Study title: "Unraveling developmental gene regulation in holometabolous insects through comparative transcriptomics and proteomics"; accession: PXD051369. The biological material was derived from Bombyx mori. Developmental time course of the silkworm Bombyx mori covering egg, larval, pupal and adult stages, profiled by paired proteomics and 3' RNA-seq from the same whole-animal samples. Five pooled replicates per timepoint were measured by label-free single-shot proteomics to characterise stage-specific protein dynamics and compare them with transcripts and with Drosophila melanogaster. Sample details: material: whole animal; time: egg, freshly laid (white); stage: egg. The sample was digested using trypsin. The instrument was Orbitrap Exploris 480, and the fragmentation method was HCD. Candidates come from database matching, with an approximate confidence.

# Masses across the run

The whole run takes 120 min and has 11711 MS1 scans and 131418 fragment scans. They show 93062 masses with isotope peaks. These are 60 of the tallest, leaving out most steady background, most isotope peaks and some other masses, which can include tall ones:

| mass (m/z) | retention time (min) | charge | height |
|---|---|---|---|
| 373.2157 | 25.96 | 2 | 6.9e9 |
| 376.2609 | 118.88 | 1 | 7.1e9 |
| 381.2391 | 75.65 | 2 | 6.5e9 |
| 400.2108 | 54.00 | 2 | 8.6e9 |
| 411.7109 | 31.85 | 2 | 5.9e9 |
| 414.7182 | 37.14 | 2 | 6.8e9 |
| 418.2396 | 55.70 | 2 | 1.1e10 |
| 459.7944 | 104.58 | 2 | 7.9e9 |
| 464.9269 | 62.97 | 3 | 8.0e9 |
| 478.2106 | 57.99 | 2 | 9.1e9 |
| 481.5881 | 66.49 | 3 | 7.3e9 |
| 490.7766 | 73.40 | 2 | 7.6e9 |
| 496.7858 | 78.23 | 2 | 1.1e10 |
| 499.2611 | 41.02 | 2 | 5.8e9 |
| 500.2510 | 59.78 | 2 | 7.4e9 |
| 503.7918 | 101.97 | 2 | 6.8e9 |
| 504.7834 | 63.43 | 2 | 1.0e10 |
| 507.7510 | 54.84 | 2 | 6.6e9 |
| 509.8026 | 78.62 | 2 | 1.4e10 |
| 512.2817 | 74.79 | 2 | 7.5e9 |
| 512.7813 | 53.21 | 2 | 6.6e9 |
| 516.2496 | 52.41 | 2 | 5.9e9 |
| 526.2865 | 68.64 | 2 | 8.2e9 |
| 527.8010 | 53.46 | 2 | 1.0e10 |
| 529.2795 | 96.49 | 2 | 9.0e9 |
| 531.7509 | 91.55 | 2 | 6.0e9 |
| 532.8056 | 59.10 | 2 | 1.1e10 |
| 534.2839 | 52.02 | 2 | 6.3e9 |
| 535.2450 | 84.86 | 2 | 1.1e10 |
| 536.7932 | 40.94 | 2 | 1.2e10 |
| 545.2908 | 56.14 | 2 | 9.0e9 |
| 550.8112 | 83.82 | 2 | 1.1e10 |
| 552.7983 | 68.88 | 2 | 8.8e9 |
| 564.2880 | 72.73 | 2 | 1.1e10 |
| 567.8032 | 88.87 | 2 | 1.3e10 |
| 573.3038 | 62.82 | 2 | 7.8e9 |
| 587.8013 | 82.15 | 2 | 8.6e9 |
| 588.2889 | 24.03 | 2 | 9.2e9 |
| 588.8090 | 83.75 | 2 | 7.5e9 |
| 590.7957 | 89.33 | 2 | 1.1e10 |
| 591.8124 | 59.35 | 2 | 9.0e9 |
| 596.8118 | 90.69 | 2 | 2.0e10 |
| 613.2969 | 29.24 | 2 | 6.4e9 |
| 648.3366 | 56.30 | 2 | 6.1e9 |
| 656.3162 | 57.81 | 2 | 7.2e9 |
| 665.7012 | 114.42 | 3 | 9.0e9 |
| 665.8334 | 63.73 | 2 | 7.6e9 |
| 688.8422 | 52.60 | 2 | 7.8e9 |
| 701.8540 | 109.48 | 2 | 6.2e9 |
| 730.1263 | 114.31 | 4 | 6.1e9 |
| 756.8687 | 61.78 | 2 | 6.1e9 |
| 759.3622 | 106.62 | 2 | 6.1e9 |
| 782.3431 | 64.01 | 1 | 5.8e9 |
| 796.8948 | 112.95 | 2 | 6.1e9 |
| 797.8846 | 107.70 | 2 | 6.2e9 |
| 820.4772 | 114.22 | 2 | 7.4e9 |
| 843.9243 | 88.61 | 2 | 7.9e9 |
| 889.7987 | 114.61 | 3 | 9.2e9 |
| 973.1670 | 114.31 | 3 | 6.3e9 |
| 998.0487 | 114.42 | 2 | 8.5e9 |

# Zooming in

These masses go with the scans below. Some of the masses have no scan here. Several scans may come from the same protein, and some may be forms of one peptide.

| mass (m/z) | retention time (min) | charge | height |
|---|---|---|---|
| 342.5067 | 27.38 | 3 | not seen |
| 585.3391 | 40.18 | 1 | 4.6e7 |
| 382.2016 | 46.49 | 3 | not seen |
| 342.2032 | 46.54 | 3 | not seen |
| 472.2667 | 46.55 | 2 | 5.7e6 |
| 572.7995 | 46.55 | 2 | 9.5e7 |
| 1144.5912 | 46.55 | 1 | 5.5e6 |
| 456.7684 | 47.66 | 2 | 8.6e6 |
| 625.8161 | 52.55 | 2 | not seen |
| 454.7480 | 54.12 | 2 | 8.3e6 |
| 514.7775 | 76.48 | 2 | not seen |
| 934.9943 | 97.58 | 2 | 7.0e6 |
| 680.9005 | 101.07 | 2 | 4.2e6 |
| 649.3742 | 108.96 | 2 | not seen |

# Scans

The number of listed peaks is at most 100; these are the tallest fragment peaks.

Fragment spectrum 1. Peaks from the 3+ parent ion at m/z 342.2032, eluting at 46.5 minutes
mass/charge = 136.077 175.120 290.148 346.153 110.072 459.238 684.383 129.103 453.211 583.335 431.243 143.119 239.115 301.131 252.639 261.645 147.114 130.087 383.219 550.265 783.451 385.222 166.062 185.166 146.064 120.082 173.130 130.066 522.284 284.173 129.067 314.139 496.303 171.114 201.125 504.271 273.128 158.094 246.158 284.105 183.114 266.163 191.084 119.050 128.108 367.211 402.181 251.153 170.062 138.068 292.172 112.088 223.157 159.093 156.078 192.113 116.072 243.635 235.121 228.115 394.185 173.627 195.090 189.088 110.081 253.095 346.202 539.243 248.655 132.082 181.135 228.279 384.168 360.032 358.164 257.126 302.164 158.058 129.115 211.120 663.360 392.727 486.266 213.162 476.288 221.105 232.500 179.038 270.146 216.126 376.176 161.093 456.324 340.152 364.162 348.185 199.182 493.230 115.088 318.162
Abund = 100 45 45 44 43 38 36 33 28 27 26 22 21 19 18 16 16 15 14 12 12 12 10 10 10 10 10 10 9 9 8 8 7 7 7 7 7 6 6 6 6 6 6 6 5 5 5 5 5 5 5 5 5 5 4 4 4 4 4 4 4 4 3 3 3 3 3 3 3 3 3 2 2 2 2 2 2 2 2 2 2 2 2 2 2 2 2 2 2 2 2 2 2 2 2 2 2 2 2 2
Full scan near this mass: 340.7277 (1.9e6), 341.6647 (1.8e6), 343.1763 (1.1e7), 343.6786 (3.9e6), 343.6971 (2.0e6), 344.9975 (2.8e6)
What each peak is:
175.12: y1 +R
246.16: y2 +A
383.22: y3 +H
192.11: y3++
496.30: y4 +L
248.66: y4++
583.34: y5 +S
292.17: y5++
684.38: y6 +T
783.45: y7 +V
129.07: b2 +AG
158.09: y1-NH3
110.07: H immonium
112.09: R-NH3 immonium
129.12: R immonium
Plausible peptides: {"AGIVTSLHAR": "firm"}
From: DNA replication licensing factor MCM2 (A0A8R2QSX5)

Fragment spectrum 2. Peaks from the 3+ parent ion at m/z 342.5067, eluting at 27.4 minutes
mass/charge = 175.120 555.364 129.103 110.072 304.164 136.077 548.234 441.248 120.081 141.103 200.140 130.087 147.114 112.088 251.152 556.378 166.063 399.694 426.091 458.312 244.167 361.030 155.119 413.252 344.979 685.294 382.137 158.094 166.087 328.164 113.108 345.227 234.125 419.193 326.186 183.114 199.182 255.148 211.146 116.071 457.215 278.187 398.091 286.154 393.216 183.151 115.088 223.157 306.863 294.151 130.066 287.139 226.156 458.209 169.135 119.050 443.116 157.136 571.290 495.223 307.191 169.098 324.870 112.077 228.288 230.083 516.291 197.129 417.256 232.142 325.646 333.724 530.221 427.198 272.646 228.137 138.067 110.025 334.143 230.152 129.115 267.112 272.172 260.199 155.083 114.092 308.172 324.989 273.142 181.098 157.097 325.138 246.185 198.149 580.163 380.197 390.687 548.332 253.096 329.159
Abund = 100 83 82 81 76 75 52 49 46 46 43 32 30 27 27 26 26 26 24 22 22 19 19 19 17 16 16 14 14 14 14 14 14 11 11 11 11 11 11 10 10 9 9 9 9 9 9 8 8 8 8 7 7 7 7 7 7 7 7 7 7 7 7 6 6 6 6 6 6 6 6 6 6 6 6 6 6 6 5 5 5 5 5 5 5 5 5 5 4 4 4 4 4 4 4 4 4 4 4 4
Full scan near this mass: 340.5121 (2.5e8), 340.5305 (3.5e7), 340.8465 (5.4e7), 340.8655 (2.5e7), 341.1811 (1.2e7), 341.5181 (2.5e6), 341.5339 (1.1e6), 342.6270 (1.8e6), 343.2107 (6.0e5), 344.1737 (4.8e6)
What each peak is:
175.12: y1 +R
304.16: y2 +E
419.19: y3 +D
548.23: y4 +E
685.29: y5 +H
399.69: y6++ +I
228.14: b2 +NI
158.09: y1-NH3
286.15: y2-H2O
287.14: y2-NH3
530.22: y4-H2O
334.14: y5-H2O++
390.69: y6-H2O++
200.14: a2
380.20: internal IHE
382.14: internal HED
495.22: internal IHED
110.07: H immonium
112.09: R-NH3 immonium
129.12: R immonium
Plausible peptides: {"NIIHEDER": "firm"}
From: COP9 signalosome complex subunit 4 (A0A8R2R4I3)

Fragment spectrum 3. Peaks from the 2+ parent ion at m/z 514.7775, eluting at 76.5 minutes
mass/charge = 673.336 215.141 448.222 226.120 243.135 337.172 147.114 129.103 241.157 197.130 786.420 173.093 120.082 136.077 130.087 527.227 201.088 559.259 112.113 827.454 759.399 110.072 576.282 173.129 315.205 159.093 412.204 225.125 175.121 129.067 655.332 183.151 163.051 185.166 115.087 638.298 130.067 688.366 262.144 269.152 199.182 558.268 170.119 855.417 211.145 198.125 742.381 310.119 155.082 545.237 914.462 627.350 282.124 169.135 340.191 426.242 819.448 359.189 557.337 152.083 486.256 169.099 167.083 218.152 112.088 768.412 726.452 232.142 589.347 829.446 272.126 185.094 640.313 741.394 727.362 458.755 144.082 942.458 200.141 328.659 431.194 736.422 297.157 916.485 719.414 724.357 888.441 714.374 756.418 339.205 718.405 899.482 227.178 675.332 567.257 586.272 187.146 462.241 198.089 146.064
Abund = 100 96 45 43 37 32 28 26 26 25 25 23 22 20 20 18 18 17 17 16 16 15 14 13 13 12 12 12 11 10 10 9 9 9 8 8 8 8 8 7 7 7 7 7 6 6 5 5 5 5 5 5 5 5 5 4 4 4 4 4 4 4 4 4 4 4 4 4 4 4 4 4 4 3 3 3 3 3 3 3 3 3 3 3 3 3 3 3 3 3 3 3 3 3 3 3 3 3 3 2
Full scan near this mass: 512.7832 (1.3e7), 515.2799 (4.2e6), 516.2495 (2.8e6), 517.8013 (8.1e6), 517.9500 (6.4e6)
What each peak is:
147.11: y1 +K
262.14: y2 +D
448.22: y3 +W
576.28: y4 +Q
673.34: y5 +P
337.17: y5++
786.42: y6 +L
243.14: b2 +EI
129.10: y1-H2O
130.09: y1-NH3
431.19: y3-NH3
558.27: y4-H2O
559.26: y4-NH3
328.66: y5-NH3++
768.41: y6-H2O
225.13: b2-H2O
215.14: a2
183.15: internal LP-CO
198.13: internal PQ-CO
199.18: internal IL-CO
211.15: internal LP
226.12: internal PQ
227.18: internal IL
339.21: internal LPQ
412.20: internal PQW
527.23: internal PQWD
159.09: W immonium
Plausible peptides: {"EILPQWDK": "firm"}
From: COP9 signalosome complex subunit 4 (A0A8R2R4I3)

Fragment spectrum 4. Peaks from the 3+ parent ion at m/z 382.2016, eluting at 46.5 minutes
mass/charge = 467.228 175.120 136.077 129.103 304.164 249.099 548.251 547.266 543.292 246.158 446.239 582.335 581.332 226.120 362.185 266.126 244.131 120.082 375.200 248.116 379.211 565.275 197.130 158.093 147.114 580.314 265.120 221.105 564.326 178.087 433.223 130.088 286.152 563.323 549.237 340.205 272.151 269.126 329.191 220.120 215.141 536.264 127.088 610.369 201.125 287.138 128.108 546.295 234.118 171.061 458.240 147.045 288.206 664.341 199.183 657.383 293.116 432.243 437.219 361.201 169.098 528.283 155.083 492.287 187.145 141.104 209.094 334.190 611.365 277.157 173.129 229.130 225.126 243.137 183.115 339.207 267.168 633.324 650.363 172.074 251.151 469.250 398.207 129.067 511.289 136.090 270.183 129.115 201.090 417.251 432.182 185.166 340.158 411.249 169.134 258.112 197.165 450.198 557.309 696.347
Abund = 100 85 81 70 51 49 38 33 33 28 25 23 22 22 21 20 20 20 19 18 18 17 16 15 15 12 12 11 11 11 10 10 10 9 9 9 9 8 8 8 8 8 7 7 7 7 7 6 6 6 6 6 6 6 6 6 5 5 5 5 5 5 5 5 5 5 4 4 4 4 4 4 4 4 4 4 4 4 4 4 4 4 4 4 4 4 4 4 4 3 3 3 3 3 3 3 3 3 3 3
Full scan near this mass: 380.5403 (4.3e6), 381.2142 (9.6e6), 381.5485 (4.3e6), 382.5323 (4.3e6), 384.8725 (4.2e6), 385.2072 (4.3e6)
What each peak is:
175.12: y1 +R
304.16: y2 +E
467.23: y3 +Y
234.12: y3++
580.31: y4 +I
266.13: b2 +QH
379.21: b3 +L
565.28: b5 +AD
158.09: y1-NH3
286.15: y2-H2O
287.14: y2-NH3
450.20: y3-NH3
248.12: b2-H2O
249.10: b2-NH3
361.20: b3-H2O
362.19: b3-NH3
432.24: b4-H2O
433.22: b4-NH3
547.27: b5-H2O
548.25: b5-NH3
251.15: internal HL
265.12: internal YE-CO
277.16: internal IY
293.12: internal YE
437.22: internal HLAD
129.12: R immonium
136.08: Y immonium
Plausible peptides: {"QHLADIYER": "good"}
From: COP9 signalosome complex subunit 4 (A0A8R2R4I3)

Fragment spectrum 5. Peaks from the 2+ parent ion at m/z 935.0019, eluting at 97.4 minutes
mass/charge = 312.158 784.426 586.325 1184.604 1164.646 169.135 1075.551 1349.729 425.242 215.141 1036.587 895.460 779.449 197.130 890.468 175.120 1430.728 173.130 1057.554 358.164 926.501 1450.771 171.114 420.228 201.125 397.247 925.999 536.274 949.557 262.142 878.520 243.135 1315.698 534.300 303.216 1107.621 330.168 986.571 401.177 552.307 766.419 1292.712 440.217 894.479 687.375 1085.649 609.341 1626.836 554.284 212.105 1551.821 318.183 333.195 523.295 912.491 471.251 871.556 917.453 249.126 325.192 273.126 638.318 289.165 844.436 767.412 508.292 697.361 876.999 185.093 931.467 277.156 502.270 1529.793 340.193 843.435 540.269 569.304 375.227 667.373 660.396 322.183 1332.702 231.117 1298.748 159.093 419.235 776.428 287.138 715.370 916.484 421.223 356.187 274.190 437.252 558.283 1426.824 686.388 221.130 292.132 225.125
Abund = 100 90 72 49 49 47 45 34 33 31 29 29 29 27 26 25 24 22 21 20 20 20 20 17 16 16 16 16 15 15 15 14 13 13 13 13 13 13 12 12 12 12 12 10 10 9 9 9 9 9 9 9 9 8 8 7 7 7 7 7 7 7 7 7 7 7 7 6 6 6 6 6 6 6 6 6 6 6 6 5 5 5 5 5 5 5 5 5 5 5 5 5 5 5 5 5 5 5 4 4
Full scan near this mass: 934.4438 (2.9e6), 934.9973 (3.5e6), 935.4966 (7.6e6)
What each peak is:
175.12: y1 +R
274.19: y2 +V
437.25: y3 +Y
508.29: y4 +A
609.34: y5 +T
779.45: y7 +GL
878.52: y8 +V
949.56: y9 +A
1036.59: y10 +S
1107.62: y11 +A
1164.65: y12 +G
1292.71: y13 +Q
1349.73: y14 +G
1450.77: y15 +T
1551.82: y16 +T
776.43: y16++
171.11: b2 +AV
318.18: b3 +F
419.24: b4 +T
420.23: y3-NH3
1332.70: y14-NH3
767.41: y16-H2O++
890.47: y18-H2O++
502.27: b5-H2O
926.00: precursor-H2O++
926.50: precursor-NH3++
287.14: internal TGQ
Plausible peptides: {"AVFTTGQGASAVGLTAYVR": "firm"}
From: DNA replication licensing factor MCM2 (A0A8R2QSX5)

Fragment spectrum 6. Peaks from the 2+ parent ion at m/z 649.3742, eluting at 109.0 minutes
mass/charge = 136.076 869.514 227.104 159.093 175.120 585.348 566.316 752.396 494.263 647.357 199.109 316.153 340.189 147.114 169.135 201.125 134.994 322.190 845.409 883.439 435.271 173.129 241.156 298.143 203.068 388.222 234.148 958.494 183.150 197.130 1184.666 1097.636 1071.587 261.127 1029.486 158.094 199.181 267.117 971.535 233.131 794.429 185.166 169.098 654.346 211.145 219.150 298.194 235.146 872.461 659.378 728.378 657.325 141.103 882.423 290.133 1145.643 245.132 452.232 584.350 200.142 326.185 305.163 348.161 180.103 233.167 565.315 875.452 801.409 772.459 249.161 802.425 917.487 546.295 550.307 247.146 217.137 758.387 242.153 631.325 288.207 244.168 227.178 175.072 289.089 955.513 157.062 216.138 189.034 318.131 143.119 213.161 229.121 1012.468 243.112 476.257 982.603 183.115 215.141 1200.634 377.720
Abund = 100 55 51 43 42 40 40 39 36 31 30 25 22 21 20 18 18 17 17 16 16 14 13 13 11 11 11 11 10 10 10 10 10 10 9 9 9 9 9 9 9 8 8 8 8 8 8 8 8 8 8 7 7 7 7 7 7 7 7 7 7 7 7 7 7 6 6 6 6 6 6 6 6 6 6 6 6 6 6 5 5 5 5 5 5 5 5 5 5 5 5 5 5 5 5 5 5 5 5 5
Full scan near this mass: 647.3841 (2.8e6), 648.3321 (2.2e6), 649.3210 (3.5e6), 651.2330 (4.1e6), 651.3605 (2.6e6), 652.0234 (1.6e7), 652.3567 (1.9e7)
What each peak is:
175.12: y1 +R
288.21: y2 +L
546.30: y4 +EE
659.38: y5 +I
772.46: y6 +L
869.51: y7 +P
435.27: y7++
982.60: y8 +L
1097.64: y9 +D
1184.67: y10 +S
201.13: b2 +IS
316.15: b3 +D
158.09: y1-NH3
183.12: b2-H2O
298.14: b3-H2O
173.13: a2
Plausible peptides: {"ISDLPLIEELR": "firm"}
From: DNA replication licensing factor MCM2 (A0A8R2QSX5)

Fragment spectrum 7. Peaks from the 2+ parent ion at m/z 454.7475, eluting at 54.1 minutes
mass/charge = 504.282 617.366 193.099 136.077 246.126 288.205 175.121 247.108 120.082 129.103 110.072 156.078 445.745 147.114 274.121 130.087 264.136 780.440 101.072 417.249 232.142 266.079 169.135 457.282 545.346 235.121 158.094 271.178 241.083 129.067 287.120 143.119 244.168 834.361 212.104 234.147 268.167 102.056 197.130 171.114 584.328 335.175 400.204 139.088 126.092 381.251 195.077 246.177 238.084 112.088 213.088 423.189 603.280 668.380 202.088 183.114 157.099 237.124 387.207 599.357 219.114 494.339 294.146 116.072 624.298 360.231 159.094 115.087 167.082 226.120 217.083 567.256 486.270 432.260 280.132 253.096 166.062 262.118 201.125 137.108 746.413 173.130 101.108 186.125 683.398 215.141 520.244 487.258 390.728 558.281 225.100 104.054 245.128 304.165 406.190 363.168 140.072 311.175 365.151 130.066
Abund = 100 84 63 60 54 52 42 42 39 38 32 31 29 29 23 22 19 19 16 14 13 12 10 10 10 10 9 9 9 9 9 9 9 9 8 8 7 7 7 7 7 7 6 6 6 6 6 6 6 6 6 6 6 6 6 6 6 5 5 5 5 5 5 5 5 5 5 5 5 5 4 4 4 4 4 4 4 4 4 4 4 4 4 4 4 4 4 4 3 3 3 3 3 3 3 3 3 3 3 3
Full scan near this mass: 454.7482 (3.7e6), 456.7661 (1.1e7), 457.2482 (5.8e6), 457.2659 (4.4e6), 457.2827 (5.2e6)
What each peak is:
175.12: y1 +R
288.21: y2 +L
417.25: y3 +E
504.28: y4 +S
617.37: y5 +L
158.09: y1-NH3
271.18: y2-NH3
486.27: y4-H2O
487.26: y4-NH3
599.36: y5-H2O
274.12: b2-H2O
387.21: b3-H2O
603.28: b5-H2O
101.07: a1
264.14: a2
445.75: precursor-H2O++
102.06: E immonium
112.09: R-NH3 immonium
136.08: Y immonium
Plausible peptides: {"QYLSELR": "firm"}
From: COP9 signalosome complex subunit 4 (A0A8R2R4I3)

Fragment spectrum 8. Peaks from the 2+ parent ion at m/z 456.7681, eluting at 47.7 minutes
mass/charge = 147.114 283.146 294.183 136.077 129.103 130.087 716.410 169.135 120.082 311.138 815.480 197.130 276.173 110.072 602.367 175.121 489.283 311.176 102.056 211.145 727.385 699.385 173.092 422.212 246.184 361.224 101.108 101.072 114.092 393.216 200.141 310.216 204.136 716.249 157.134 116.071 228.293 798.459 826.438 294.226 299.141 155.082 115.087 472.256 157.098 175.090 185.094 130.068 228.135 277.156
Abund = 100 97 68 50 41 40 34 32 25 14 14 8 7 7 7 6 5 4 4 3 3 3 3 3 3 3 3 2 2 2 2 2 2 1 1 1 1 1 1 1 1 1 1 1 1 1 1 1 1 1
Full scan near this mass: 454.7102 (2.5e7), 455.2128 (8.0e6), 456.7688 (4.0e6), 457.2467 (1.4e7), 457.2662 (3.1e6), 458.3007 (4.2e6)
What each peak is:
175.12: y1 +R
361.22: y3 +SV
489.28: y4 +Q
602.37: y5 +L
716.41: y6 +N
815.48: y7 +V
197.13: b2 +PV
311.18: b3 +N
472.26: y4-NH3
699.39: y6-NH3
798.46: y7-NH3
169.14: a2
101.07: Q immonium
Plausible peptides: {"PVNLQSVR": "firm"}
From: COP9 signalosome complex subunit 4 (A0A8R2R4I3)

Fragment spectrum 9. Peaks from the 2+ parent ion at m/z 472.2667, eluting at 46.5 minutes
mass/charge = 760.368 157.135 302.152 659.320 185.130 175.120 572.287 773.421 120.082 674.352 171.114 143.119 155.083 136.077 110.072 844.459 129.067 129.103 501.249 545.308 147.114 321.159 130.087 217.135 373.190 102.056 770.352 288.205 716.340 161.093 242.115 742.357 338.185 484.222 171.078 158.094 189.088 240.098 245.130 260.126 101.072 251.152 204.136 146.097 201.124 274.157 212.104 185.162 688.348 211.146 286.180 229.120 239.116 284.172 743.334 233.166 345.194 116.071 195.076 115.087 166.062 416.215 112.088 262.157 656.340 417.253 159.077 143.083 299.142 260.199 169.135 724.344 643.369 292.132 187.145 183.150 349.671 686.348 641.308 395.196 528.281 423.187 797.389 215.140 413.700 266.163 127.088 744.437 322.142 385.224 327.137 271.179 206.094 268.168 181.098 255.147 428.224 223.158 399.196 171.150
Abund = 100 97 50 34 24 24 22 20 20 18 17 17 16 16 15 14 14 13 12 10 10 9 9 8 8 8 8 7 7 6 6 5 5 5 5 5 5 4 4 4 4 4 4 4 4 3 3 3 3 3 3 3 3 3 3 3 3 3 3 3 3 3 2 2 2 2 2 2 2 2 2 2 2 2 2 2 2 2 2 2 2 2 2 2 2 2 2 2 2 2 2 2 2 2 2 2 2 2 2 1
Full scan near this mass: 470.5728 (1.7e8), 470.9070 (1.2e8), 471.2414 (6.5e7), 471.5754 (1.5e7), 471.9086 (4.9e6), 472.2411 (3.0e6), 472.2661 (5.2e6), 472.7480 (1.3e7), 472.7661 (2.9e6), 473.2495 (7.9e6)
What each peak is:
175.12: y1 +R
288.21: y2 +L
417.25: y3 +E
545.31: y4 +Q
674.35: y5 +E
773.42: y6 +V
844.46: y7 +A
171.11: b2 +VA
158.09: y1-NH3
271.18: y2-NH3
528.28: y4-NH3
656.34: y5-H2O
143.12: a2
101.07: Q immonium
102.06: E immonium
112.09: R-NH3 immonium
Plausible peptides: {"VAVEQELR": "firm"}
From: DNA replication licensing factor MCM2 (A0A8R2QSX5)

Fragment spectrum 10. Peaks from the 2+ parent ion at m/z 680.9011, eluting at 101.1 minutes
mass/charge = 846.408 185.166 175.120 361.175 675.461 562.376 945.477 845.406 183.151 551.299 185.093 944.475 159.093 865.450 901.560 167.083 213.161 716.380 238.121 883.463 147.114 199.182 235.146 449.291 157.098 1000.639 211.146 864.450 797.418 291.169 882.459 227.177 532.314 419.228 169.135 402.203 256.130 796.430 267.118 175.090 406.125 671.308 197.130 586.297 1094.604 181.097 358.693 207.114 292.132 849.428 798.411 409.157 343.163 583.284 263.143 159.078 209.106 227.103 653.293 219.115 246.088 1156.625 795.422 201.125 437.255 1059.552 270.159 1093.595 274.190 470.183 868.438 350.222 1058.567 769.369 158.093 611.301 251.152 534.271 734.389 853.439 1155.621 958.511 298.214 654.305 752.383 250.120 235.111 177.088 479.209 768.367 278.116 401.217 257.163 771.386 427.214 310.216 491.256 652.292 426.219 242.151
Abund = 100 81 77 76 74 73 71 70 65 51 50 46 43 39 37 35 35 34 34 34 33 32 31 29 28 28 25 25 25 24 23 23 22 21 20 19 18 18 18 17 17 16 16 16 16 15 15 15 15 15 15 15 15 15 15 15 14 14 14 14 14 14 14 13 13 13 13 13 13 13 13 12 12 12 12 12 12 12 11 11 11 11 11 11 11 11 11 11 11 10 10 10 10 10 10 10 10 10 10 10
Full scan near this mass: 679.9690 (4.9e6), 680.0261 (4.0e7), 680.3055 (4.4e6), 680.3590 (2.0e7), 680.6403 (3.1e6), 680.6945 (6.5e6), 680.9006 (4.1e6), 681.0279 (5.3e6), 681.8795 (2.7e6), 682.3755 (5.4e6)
What each peak is:
177.09: y2 +AS
361.18: y4 +PS
213.16: b2 +VI
449.29: b4 +VH
562.38: b5 +L
675.46: b6 +L
901.56: b8 +PE
159.08: y2-H2O
343.16: y4-H2O
185.17: a2
238.12: internal PSA-H2O
256.13: internal PSA
350.22: internal IVH
Plausible peptides: {"VIVHLLPEVPSAS": "firm"}
From: DNA replication licensing factor MCM2 (A0A8R2QSX5)

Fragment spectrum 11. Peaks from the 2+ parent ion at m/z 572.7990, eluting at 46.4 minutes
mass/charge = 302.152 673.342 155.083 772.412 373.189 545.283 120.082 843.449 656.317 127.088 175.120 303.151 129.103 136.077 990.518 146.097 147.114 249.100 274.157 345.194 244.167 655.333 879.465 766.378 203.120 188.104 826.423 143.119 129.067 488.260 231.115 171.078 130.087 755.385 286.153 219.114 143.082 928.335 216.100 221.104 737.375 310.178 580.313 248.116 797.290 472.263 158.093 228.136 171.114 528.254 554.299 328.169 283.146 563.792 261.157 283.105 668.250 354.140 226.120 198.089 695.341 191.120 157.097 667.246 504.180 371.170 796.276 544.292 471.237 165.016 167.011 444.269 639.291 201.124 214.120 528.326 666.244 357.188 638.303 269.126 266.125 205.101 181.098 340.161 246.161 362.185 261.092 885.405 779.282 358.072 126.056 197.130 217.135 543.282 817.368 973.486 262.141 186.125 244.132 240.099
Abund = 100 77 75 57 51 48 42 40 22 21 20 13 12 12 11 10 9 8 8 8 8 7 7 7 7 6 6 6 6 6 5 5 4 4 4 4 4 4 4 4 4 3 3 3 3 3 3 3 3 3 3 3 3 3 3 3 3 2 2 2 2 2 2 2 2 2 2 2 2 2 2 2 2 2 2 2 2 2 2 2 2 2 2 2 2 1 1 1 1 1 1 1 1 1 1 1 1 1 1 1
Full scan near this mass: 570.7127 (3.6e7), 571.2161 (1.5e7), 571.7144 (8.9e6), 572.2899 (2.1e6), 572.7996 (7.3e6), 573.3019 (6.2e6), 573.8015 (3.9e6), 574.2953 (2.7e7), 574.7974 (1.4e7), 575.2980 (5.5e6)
Same neutral mass as scan 4, at another charge and at about the same time. The peaks in common include that scan's b2, y1 and y4.
What each peak is:
175.12: y1 +R
580.31: y4 +IYE
695.34: y5 +D
766.38: y6 +A
879.47: y7 +L
266.13: b2 +QH
283.15: b5++ +LAD
158.09: y1-NH3
286.15: y2-H2O
248.12: b2-H2O
249.10: b2-NH3
362.19: b3-NH3
563.79: precursor-H2O++
136.08: Y immonium
Plausible peptides: {"QHLADIYER": "good"}
From: COP9 signalosome complex subunit 4 (A0A8R2R4I3)

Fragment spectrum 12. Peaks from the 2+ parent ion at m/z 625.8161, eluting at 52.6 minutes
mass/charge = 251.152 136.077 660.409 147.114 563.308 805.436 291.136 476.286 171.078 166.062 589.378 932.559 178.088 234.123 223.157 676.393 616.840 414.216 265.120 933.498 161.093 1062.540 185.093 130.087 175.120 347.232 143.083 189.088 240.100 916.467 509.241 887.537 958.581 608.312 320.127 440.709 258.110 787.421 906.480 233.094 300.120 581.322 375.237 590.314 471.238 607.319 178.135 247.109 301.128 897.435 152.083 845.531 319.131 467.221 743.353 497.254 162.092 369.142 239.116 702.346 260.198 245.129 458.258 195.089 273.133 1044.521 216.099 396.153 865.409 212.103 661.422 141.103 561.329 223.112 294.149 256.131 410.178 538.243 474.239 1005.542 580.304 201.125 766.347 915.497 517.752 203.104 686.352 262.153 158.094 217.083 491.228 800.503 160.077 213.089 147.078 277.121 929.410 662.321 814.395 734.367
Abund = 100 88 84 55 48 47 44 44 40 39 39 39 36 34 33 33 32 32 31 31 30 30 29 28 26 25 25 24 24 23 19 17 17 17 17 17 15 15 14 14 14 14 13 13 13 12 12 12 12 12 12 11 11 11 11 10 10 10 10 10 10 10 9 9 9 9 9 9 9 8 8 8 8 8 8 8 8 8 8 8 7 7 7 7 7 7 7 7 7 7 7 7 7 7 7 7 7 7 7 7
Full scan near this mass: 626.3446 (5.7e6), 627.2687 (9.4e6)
What each peak is:
147.11: y1 +K
260.20: y2 +L
347.23: y3 +S
563.31: y5 +SE
676.39: y6 +L
805.44: y7 +E
933.50: y8 +Q
1062.54: y9 +E
189.09: b2 +ST
130.09: y1-NH3
787.42: y7-H2O
916.47: y8-NH3
1044.52: y9-H2O
171.08: b2-H2O
300.12: b3-H2O
161.09: a2
Plausible peptides: {"STEQELSESLK": "good"}
From: COP9 signalosome complex subunit 4 (A0A8R2R4I3)

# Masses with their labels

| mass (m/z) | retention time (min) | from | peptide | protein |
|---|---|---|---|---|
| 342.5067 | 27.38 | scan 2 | NIIHEDER | COP9 signalosome complex subunit 4 (A0A8R2R4I3) |
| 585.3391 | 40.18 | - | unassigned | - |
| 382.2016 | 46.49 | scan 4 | QHLADIYER | COP9 signalosome complex subunit 4 (A0A8R2R4I3) |
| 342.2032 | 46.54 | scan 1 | AGIVTSLHAR | DNA replication licensing factor MCM2 (A0A8R2QSX5) |
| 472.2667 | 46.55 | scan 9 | VAVEQELR | DNA replication licensing factor MCM2 (A0A8R2QSX5) |
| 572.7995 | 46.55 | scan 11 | QHLADIYER | COP9 signalosome complex subunit 4 (A0A8R2R4I3) |
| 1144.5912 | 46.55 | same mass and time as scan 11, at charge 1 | QHLADIYER | COP9 signalosome complex subunit 4 (A0A8R2R4I3) |
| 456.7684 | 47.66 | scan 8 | PVNLQSVR | COP9 signalosome complex subunit 4 (A0A8R2R4I3) |
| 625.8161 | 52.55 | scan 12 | STEQELSESLK | COP9 signalosome complex subunit 4 (A0A8R2R4I3) |
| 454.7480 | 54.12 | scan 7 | QYLSELR | COP9 signalosome complex subunit 4 (A0A8R2R4I3) |
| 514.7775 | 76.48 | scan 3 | EILPQWDK | COP9 signalosome complex subunit 4 (A0A8R2R4I3) |
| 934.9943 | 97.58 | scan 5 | AVFTTGQGASAVGLTAYVR | DNA replication licensing factor MCM2 (A0A8R2QSX5) |
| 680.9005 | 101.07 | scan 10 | VIVHLLPEVPSAS | DNA replication licensing factor MCM2 (A0A8R2QSX5) |
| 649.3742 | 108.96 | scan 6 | ISDLPLIEELR | DNA replication licensing factor MCM2 (A0A8R2QSX5) |

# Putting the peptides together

- Scans 1, 5, 6, 9 and 10: 5 peptides of DNA replication licensing factor MCM2 (A0A8R2QSX5). These scans cover residues 87-94, 263-273, 521-539, 592-601 and 868-880 of its 880 residues.
- Scans 2, 3, 4, 7, 8, 11 and 12: 6 peptides of COP9 signalosome complex subunit 4 (A0A8R2R4I3). These scans cover residues 2-16, 39-49, 111-119, 218-225 and 368-375 of its 409 residues.